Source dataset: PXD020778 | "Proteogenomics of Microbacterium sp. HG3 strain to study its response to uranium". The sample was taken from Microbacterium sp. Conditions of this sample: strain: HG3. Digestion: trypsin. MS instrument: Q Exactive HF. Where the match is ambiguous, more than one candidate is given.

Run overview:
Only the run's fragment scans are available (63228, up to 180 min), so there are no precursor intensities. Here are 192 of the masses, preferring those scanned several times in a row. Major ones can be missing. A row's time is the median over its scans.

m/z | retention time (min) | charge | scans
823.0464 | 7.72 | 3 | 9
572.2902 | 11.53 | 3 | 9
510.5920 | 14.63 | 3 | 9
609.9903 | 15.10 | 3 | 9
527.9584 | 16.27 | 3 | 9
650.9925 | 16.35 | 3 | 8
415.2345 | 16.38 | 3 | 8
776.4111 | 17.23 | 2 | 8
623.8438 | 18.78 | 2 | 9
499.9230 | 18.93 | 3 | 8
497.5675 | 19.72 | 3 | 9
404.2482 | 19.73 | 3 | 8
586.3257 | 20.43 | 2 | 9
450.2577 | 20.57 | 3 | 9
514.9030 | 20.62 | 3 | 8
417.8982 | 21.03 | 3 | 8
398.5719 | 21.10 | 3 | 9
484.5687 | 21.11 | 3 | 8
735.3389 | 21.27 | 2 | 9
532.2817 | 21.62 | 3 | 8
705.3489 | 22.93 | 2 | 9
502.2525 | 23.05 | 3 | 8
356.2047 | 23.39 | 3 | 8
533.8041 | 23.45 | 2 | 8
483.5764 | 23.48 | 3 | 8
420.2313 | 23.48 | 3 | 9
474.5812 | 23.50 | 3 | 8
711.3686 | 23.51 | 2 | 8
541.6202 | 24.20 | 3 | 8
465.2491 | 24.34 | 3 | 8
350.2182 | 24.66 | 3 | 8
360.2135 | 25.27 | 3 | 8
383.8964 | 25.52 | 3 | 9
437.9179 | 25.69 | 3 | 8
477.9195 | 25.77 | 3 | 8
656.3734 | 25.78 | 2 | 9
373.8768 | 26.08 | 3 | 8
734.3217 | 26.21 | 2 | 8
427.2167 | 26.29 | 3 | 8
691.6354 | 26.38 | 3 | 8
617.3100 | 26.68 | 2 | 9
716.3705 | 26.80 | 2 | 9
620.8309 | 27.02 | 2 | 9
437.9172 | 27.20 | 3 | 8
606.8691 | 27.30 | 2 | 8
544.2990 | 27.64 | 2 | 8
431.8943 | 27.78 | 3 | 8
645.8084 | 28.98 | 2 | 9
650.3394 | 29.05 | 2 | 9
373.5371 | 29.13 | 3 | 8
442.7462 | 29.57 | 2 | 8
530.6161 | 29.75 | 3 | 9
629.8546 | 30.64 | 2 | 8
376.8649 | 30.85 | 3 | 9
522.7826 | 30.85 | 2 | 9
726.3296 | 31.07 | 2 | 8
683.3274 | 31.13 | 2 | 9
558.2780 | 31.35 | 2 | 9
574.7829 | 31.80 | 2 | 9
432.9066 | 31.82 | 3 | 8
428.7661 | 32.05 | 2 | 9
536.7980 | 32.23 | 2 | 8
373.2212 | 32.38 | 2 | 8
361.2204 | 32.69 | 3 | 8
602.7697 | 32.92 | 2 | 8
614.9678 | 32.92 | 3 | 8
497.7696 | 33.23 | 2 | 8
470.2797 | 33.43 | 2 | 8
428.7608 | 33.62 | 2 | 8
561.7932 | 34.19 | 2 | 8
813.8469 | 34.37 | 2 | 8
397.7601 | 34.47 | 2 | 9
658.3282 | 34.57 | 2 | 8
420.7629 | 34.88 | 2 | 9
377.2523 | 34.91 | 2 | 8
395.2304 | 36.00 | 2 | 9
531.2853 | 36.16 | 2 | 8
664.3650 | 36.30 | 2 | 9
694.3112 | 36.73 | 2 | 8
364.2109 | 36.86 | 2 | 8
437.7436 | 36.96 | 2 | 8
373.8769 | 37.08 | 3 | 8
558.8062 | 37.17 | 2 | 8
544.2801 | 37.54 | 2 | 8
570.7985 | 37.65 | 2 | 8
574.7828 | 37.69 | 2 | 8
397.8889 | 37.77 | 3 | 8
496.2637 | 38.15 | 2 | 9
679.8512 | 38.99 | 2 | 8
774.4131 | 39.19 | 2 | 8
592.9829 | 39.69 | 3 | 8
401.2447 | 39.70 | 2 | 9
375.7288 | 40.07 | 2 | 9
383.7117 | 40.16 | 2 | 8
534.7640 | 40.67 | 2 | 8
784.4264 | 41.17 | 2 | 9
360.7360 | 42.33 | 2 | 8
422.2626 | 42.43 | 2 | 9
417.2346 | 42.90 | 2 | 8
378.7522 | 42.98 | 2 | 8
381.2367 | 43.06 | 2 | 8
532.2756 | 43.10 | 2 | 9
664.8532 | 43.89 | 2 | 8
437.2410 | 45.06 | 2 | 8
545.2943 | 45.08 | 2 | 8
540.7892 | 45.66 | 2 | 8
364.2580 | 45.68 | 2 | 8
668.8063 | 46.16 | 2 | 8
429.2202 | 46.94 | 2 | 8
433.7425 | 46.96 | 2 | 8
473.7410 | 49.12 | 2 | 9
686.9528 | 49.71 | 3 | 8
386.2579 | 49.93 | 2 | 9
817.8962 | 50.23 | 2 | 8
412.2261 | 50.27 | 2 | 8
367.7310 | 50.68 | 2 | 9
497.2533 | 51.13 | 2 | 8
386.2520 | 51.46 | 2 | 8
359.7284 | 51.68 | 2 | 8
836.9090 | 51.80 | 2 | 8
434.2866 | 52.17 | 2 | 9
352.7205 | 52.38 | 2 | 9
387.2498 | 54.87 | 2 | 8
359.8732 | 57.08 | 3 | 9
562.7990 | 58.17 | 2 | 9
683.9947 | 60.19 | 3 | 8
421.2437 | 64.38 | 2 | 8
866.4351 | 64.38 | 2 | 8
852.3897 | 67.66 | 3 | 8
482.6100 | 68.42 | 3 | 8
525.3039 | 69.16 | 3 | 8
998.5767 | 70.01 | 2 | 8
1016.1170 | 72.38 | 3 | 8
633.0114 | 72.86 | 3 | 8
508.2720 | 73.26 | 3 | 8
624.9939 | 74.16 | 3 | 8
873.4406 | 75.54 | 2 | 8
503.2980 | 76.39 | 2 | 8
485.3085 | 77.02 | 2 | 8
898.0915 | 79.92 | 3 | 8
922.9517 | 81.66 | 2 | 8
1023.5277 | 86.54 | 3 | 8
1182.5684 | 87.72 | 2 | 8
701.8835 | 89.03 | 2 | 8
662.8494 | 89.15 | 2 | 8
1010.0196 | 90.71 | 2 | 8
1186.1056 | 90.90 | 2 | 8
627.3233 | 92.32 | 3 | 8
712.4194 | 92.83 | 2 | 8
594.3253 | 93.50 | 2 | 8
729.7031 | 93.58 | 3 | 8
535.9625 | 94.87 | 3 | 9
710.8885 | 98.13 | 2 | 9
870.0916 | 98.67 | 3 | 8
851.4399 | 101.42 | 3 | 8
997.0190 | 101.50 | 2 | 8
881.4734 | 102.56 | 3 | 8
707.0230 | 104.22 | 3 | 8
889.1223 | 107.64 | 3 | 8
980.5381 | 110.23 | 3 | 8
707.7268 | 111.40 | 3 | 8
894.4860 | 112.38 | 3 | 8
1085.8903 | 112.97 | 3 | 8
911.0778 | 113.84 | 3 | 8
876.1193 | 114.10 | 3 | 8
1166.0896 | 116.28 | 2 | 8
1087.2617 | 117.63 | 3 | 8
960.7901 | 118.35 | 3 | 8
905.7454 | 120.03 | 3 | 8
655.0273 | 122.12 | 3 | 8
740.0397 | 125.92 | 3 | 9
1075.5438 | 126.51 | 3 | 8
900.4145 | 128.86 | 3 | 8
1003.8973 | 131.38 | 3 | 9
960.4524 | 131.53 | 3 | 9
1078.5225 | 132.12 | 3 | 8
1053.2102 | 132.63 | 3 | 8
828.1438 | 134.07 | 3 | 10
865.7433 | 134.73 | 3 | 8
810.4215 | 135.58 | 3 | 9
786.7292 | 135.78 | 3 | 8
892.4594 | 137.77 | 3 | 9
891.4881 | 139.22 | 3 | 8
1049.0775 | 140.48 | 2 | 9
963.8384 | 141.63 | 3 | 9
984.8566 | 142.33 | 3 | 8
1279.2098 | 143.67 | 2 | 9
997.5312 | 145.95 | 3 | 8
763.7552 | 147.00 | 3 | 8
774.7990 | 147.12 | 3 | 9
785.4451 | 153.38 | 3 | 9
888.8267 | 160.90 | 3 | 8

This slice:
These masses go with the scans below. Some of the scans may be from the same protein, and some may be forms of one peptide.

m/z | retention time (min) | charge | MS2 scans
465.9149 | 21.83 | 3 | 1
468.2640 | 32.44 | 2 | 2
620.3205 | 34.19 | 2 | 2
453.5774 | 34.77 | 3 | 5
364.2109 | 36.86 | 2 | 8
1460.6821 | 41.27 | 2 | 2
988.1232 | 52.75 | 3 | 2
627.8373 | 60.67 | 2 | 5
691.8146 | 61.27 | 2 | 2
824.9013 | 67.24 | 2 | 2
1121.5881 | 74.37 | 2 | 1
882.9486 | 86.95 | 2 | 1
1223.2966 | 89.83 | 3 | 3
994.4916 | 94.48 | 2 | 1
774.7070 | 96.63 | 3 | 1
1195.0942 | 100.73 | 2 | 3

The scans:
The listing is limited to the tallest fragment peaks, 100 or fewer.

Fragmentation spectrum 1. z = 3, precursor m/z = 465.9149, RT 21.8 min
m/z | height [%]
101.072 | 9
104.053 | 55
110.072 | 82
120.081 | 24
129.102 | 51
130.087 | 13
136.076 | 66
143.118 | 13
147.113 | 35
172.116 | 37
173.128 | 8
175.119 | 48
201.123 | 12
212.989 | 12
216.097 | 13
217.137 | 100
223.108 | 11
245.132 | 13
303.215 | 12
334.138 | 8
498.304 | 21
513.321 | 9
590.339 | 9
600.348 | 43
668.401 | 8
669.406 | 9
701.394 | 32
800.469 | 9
Fragment ions: M immonium 104.053; Y immonium 136.076; internal TV-28 173.128; y1 175.119; internal TV 201.123; a2 217.137; b2 245.132; y2 303.215; y5 600.348; y6 701.394; y7 800.469
Candidate: MLYSTVTPAEKR, 99%

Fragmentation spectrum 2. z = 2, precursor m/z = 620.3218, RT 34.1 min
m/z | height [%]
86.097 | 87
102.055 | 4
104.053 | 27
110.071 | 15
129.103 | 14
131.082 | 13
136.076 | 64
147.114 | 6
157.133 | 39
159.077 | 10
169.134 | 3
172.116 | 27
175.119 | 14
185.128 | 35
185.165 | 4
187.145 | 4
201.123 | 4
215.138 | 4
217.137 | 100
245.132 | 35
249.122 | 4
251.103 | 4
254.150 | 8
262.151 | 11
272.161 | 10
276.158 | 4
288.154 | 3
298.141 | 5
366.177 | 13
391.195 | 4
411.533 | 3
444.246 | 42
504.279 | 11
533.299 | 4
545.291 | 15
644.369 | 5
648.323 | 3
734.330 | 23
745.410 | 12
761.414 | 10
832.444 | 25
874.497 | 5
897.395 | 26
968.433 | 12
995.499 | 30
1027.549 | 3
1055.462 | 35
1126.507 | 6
Compared with scan 1, this peptide measures about 156.09 Da lighter. The peaks in common include that scan's b2. Moved by the same mass: scan 1's y5 to 444.246 (y4 here), y6 to 545.291 (y5 here), y7 to 644.369 (y6 here).
Fragment ions: L/I immonium 86.097; E immonium 102.055; M immonium 104.053; y1-18 129.103; Y immonium 136.076; y1 147.114; internal TV 201.123; a2 217.137; b2 245.132; internal YS 251.103; y2 276.158; internal STV 288.154; internal PAE 298.141; y4 444.246; y5 545.291; y6 644.369; y7 745.410; y8 832.444; y9 995.499
Candidate: MLYSTVTPAEK, 90%
Probably mixed in: LASAYDDIESR, 2+, precursor 620.30. Ions: y1 175.119; b2 185.128; y2 262.151; b3 272.161; y3 391.195; y4 504.279; y6 734.330; y7 897.395; y8 968.433; y9 1055.462; y10 1126.507

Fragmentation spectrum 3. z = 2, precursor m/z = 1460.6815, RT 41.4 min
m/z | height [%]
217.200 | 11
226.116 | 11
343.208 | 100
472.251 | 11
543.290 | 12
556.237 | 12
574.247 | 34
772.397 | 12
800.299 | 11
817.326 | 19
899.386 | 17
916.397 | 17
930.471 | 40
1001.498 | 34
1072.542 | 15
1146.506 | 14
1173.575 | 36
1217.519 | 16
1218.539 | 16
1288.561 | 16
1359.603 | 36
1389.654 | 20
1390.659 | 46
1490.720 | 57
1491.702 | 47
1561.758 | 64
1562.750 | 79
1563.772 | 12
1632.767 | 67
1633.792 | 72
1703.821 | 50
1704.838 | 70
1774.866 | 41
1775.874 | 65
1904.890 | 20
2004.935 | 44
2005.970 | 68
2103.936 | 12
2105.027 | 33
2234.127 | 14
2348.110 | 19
Fragment ions: y3 343.208; y4 472.251; y5 543.290; b5-18 556.237; b5 574.247; y7 772.397; b7-17 800.299; b7 817.326; b8-17 899.386; b8 916.397; y9 930.471; y10 1001.498; y11 1072.542; b10 1146.506; y12 1173.575; b11 1217.519; b12 1288.561; b13 1359.603; y14 1389.654; y15 1490.720; y16 1561.758; y16 isotope 1562.750; y17 1632.767; y18 1703.821; y18 isotope 1704.838; y19 1774.866; y19 isotope 1775.874; y21 2004.935
Candidate: SDNKENEVTEAAAATSETAAGTTQAEPAR, 99%

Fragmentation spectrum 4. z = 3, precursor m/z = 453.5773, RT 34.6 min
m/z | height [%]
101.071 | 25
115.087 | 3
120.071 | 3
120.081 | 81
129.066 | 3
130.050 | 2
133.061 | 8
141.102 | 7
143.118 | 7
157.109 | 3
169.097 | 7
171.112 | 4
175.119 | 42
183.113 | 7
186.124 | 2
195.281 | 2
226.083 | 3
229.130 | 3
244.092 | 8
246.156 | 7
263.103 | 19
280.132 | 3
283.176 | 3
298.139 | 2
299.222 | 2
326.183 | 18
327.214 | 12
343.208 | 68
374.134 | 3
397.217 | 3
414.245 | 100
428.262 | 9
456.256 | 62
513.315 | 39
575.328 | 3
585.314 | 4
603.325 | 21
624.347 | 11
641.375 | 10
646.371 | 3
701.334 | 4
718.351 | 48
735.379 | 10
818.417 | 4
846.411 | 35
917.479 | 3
Fragment ions: Q immonium 101.071; F immonium 120.081; internal AP-28 141.102; internal GL-28 143.118; y1-18 157.109; internal AP 169.097; internal GL 171.112; y1 175.119; y2-17 229.130; internal DQ 244.092; y2 246.156; internal FD 263.103; a3 299.222; y3-17 326.183; b3 327.214; y3 343.208; y4-17 397.217; y4 414.245; a4 428.262; b4 456.256; y5 513.315; a5 575.328; b5-18 585.314; b5 603.325; y6-17 624.347; y6 641.375; b6 718.351; a7 818.417; b7 846.411
Candidate: RGLEFDQVAPAR, 99%

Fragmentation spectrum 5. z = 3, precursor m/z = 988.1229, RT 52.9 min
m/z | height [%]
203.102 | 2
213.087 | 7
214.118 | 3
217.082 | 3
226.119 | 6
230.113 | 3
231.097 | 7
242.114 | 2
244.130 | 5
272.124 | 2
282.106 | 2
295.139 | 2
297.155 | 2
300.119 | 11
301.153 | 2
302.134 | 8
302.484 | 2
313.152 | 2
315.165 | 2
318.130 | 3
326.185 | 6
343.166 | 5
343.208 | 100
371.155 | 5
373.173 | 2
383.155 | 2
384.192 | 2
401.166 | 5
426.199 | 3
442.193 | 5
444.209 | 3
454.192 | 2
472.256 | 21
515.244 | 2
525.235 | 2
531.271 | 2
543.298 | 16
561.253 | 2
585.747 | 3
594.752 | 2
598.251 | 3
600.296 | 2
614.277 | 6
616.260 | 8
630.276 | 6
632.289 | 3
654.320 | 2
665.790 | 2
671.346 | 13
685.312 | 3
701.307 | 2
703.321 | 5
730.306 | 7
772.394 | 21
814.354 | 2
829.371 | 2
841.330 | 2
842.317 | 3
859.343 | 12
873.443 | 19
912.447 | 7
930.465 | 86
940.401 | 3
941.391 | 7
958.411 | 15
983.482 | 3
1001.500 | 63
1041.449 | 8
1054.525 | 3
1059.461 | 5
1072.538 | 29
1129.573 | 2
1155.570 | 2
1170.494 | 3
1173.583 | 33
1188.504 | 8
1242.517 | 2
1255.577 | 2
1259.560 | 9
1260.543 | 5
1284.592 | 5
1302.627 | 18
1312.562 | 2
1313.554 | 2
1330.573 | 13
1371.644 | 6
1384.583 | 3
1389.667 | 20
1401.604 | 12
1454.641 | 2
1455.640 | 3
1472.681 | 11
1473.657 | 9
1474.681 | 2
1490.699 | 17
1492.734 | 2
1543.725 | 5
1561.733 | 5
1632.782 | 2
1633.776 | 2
Against scan 3, this peptide measures about 42.00 Da heavier. Shared peaks include that scan's y9, y10, y11, y12, y14, y15, y16 and y17. Moved by the same mass: scan 3's b5 to 616.260, b7 to 859.343, b8 to 958.411, b10 to 1188.504, b12 to 1330.573.
Fragment ions: internal TT 203.102; internal TE-18 213.087; internal AAA 214.118; a2 217.082; internal AAT-18 226.119; internal TQ 230.113; internal TE 231.097; internal AAT 244.130; internal EAA 272.124; b5-17(2+) 300.119; internal TQA 301.153; internal TEA 302.134; internal AAAT 315.165; internal TSE 318.130; y3-17 326.185; y3 343.208; internal TEAA 373.173; internal QAEP 426.199; internal NEVT 444.209; y4 472.256; b10-18(2+) 585.747; b10(2+) 594.752; b5-18 598.251; b5 616.260; b11(2+) 630.276; y6-17 654.320; b12(2+) 665.790; y6 671.346; b13(2+) 701.307; b6 730.306; y7 772.394; b7-18 841.330; b7-17 842.317; b7 859.343; y8 873.443; y9-18 912.447; y9 930.465; b8-18 940.401; b8-17 941.391; b8 958.411; y10-18 983.482; y10 1001.500; b9-18 1041.449; y11-18 1054.525; b9 1059.461; y11 1072.538; y12-18 1155.570; b10-18 1170.494; y12 1173.583; b10 1188.504; b11-17 1242.517; y13 1302.627; b12-18 1312.562; b12-17 1313.554; b12 1330.573; y14-18 1371.644; b13-17 1384.583; y14 1389.667; b13 1401.604; b14-18 1454.641; b14-17 1455.640; y15-18 1472.681; y15 1490.699; y16-18 1543.725; y16 1561.733; y17 1632.782; y17 isotope 1633.776
Candidate: (ac)-SDNKENEVTEAAAATSETAAGTTQAEPAR, 95%

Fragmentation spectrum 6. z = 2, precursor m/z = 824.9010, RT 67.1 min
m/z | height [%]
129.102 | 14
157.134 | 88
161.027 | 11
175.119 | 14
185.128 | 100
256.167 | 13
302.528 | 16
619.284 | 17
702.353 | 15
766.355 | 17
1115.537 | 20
Fragment ions: a2 157.134; y1 175.119; b2 185.128; y5 619.284; y6-64 702.353; y6 766.355
Candidate: ALVDAGADAVFPEAM(ox)R, 85%

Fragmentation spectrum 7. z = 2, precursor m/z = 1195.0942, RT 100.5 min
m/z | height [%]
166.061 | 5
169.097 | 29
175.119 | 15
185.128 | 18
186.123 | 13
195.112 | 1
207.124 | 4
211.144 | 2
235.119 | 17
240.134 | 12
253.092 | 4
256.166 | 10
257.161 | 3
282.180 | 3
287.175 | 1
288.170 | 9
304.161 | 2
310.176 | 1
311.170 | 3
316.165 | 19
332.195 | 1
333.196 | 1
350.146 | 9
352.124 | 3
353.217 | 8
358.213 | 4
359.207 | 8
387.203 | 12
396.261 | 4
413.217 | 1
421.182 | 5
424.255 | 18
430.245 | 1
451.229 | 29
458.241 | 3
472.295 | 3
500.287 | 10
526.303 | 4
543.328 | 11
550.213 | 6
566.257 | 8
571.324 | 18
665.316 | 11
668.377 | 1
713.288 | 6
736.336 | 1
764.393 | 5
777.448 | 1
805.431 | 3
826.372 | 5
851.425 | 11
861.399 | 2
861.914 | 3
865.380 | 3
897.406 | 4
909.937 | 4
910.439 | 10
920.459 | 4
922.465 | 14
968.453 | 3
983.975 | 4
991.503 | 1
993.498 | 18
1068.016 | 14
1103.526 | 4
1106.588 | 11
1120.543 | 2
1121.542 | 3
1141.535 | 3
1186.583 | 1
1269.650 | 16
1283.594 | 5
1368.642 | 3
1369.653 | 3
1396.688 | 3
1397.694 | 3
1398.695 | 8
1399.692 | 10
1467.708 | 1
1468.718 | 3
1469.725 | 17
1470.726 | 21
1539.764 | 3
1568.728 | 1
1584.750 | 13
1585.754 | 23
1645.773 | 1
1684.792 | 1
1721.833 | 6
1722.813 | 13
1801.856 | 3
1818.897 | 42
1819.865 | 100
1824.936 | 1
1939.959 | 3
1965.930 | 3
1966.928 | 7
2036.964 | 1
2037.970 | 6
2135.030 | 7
Fragment ions: internal AP 169.097; y1 175.119; b2 185.128; internal PH-28 207.124; internal PH 235.119; internal APA 240.134; internal HD 253.092; b3 256.166; internal LAP 282.180; y2 304.161; internal PAF 316.165; internal PHD 350.146; b4 353.217; internal APAF 387.203; a5 396.261; internal PAFP 413.217; internal PHDA 421.182; b5 424.255; y3 451.229; a6 543.328; y4 566.257; b6 571.324; y5 665.316; b7 668.377; internal PHDAEY 713.288; y6 764.393; b8 805.431; y7 851.425; y15(2+) 861.399; y16(2+) 909.937; b9 920.459; y8 922.465; b10 991.503; y9 993.498; y10 1106.588; b11 1120.543; b11 isotope 1121.542; prec-17(2+) 1186.583; y11 1269.650; b12 1283.594; b13 1396.688; b13 isotope 1397.694; y12 1398.695; y12 isotope 1399.692; b14 1467.708; y13 1469.725; y13 isotope 1470.726; y14 1584.750; y14 isotope 1585.754; y16-17 1801.856; y17 1965.930; y17 isotope 1966.928; y18 2036.964
Candidate: ALAPAFPHDAEYLAASVVDFER, 99%

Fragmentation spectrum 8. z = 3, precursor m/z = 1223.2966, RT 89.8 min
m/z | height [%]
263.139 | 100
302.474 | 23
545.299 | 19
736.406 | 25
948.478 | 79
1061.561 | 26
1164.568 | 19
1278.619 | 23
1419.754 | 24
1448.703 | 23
Fragment ions: internal YV 263.139; y6 736.406; y8 948.478; y9 1061.561; y12 1419.754
Candidate: GAGPHKDYVLLDC(cam)THLGAEVLETKLPDITEFAR as its M+2 isotope, 60%

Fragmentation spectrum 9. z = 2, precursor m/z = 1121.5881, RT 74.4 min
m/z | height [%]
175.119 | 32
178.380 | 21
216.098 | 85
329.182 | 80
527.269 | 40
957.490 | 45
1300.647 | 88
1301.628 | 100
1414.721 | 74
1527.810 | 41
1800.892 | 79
Fragment ions: y1 175.119; b2 216.098; b3 329.182; y5 527.269; y9 957.490; y13 1301.628; y14 1414.721; y15 1527.810; y18 1800.892
Candidate: TNLLGSEILGTAN(deam)PYAVGGTHR, 90%

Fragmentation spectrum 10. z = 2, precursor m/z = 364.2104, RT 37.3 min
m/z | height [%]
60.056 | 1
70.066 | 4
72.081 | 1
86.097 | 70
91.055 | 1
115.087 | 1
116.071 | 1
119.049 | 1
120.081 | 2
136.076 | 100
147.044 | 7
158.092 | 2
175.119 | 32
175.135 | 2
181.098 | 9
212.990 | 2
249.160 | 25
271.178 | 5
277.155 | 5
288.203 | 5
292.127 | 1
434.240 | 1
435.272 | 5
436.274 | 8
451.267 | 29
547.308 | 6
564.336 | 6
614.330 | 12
Fragment ions: none
Candidate: no peptide assigned

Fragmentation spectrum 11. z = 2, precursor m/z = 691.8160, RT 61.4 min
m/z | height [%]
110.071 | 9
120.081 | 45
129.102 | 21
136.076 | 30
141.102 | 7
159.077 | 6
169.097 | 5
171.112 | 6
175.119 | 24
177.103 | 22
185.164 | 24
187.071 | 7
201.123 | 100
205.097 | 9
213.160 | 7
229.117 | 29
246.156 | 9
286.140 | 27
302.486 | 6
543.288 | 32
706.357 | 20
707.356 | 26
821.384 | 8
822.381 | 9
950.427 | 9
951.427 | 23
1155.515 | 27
Fragment ions: F immonium 120.081; Y immonium 136.076; internal PA-28 141.102; internal PA 169.097; internal IG 171.112; y1 175.119; internal GF-28 177.103; a2 201.123; internal GF 205.097; b2 229.117; y2 246.156; b3 286.140; y5 543.288; y6 706.357; y7 821.384; y8 950.427
Candidate: DIGFEDYPAEAR, 99%

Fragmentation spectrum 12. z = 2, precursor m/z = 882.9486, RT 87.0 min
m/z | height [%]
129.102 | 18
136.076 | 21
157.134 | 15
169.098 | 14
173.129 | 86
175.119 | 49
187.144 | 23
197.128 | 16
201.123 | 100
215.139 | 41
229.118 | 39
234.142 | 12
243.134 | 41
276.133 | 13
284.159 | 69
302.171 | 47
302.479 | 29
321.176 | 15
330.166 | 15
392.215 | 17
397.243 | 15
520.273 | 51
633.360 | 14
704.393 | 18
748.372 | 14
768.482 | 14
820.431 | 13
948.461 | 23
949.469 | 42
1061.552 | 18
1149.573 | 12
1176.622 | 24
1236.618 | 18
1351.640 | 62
Fragment ions: y1-18 129.102; a2 173.129; internal LT-28 187.144; internal LT-18 197.128; b2 201.123; internal LT 215.139; internal LD 229.118; y2 234.142; internal LE 243.134; b3-18 284.159; b3 302.171; y3 321.176; internal TLD 330.166; y4 392.215; b4-18 397.243; y6 520.273; y7 633.360; y8 704.393; y10 948.461; y11 1061.552
Candidate: SLTLDSSLEDAIGAASSK, 99%

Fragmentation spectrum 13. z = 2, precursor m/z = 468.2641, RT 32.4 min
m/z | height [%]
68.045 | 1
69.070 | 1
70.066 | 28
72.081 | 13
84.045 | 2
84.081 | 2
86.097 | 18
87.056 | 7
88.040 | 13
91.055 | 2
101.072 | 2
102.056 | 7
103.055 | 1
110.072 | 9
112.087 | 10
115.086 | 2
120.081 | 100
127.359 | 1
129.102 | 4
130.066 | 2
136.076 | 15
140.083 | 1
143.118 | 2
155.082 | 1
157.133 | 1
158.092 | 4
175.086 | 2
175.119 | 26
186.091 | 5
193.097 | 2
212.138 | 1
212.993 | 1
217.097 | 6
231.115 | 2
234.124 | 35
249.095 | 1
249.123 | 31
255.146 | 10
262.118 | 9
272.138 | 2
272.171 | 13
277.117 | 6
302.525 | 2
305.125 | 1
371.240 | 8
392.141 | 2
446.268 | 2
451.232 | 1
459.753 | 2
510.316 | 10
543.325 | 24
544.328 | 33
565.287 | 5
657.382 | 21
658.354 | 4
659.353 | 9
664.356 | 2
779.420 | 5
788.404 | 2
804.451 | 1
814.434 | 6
Fragment ions: P immonium 70.066; V immonium 72.081; a1 87.056; R-17 immonium 112.087; F immonium 120.081; y1-17 158.092; y1 175.119; a2 234.124; y2-17 255.146; b2 262.118; y2 272.171; y3 371.240; prec-17(2+) 459.753; y4-17 510.316; b4 565.287; y5-17 657.382; b5 664.356; y6-17 804.451
Candidate: NFFRVPR, 95%

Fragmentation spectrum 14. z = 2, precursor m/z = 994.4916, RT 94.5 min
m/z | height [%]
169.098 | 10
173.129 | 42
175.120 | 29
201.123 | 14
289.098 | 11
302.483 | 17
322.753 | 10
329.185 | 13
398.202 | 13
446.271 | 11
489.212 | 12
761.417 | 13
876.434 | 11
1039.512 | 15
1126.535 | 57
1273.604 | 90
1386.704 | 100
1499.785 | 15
Fragment ions: a2 173.129; y1 175.120; b2 201.123; internal QC(cam) 289.098; b3 329.185; y4 446.271; b4 489.212; y7 761.417; y8 876.434; y9 1039.512; y10 1126.535; y11 1273.604; y12 1386.704; y13 1499.785
Candidate: TVQC(cam)ILFSYDDVTGTLR, 99%

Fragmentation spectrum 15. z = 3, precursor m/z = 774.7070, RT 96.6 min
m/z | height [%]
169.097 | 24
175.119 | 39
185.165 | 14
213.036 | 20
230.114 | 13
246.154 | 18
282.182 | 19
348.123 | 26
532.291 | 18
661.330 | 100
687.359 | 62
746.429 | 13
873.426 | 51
Fragment ions: internal PA 169.097; y1 175.119; y2 246.154; internal LPA 282.182; b3 348.123; y6 687.359; y8 873.426
Candidate: MTDLPAIVDADTGFGEPMNVAR as its M+2 isotope, 60%

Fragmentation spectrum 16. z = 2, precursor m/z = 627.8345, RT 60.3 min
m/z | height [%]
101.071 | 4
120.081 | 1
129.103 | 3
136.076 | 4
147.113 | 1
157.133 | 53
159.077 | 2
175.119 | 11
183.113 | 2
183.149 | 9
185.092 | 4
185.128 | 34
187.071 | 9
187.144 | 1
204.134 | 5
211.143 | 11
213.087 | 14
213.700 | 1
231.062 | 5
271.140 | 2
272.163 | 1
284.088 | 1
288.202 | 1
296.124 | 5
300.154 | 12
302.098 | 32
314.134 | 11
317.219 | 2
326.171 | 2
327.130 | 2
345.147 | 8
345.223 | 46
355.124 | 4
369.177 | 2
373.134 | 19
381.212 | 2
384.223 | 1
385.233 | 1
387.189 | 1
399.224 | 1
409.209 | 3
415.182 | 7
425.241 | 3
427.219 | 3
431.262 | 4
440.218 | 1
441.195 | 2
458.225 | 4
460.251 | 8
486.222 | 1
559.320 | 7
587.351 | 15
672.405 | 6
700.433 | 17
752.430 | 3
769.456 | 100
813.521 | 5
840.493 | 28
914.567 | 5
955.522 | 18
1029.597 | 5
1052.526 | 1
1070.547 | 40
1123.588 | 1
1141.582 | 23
Fragment ions: a2 157.133; internal AD-28 159.077; y1 175.119; internal PL-28 183.149; b2 185.128; internal AD 187.071; internal PL 211.143; internal DD 231.062; a3 272.163; y2 288.202; b3 300.154; internal ADD 302.098; y3 345.223; internal ADDA 373.134; y7(2+) 385.233; a4 387.189; b4 415.182; internal PLVD 425.241; a5 458.225; y4 460.251; b5 486.222; y5 559.320; y6 672.405; y7-17 752.430; y7 769.456; y8 840.493; y9 955.522; y10-18 1052.526; y10 1070.547; y11 1141.582
Candidate: IADDAPLVDGLR, 90%
Probably mixed in: GAPDTIIGVNIGK, 2+, precursor 627.86. Ions: y1 147.113; y2 204.134; y3 317.219; y4 431.262; y6 587.351; y7 700.433; y8 813.521; y9 914.567; y10 1029.597

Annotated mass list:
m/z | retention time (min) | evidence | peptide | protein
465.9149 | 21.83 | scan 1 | MLYSTVTPAEKR | prpB
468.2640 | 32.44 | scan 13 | NFFRVPR | rpsE
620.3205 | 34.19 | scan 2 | MLYSTVTPAEK | prpB
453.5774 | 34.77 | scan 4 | RGLEFDQVAPAR | rpsE
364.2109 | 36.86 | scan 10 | unknown | -
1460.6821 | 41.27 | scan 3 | SDNKENEVTEAAAATSETAAGTTQAEPAR | rpsE
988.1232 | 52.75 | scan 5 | (ac)-SDNKENEVTEAAAATSETAAGTTQAEPAR | rpsE
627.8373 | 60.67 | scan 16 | IADDAPLVDGLR | -
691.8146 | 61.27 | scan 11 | DIGFEDYPAEAR | Sugar ABC transporter substrate-binding protein (A0AAJ5VBV9)
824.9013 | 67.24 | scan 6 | ALVDAGADAVFPEAM(ox)R | prpB
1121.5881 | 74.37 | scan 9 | TNLLGSEILGTAN(deam)PYAVGGTHR | argC
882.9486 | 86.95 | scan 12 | SLTLDSSLEDAIGAASSK | -
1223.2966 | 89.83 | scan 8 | GAGPHKDYVLLDC(cam)THLGAEVLETKLPDITEFAR as its M+2 isotope (uncertain) | sdhA, if the peptide is right
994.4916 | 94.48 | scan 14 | TVQC(cam)ILFSYDDVTGTLR | -
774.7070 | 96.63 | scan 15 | MTDLPAIVDADTGFGEPMNVAR as its M+2 isotope (uncertain) | prpB, if the peptide is right
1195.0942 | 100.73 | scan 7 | ALAPAFPHDAEYLAASVVDFER | -

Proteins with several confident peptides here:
- Scans 1, 2 and 6: 3 peptides of Methylisocitrate lyase (prpB, A0AAD3ZYM9, Microbacterium maritypicum). These scans cover residues 1-12 and 179-194 of its 300 residues. Scan 15 may belong here too.
- Scans 3, 4, 5 and 13: 3 peptides of Small ribosomal subunit protein uS5 (rpsE, A0A4Y4B1K9, Microbacterium maritypicum). These scans cover residues 2-30, 119-125 and 206-217 of its 233 residues.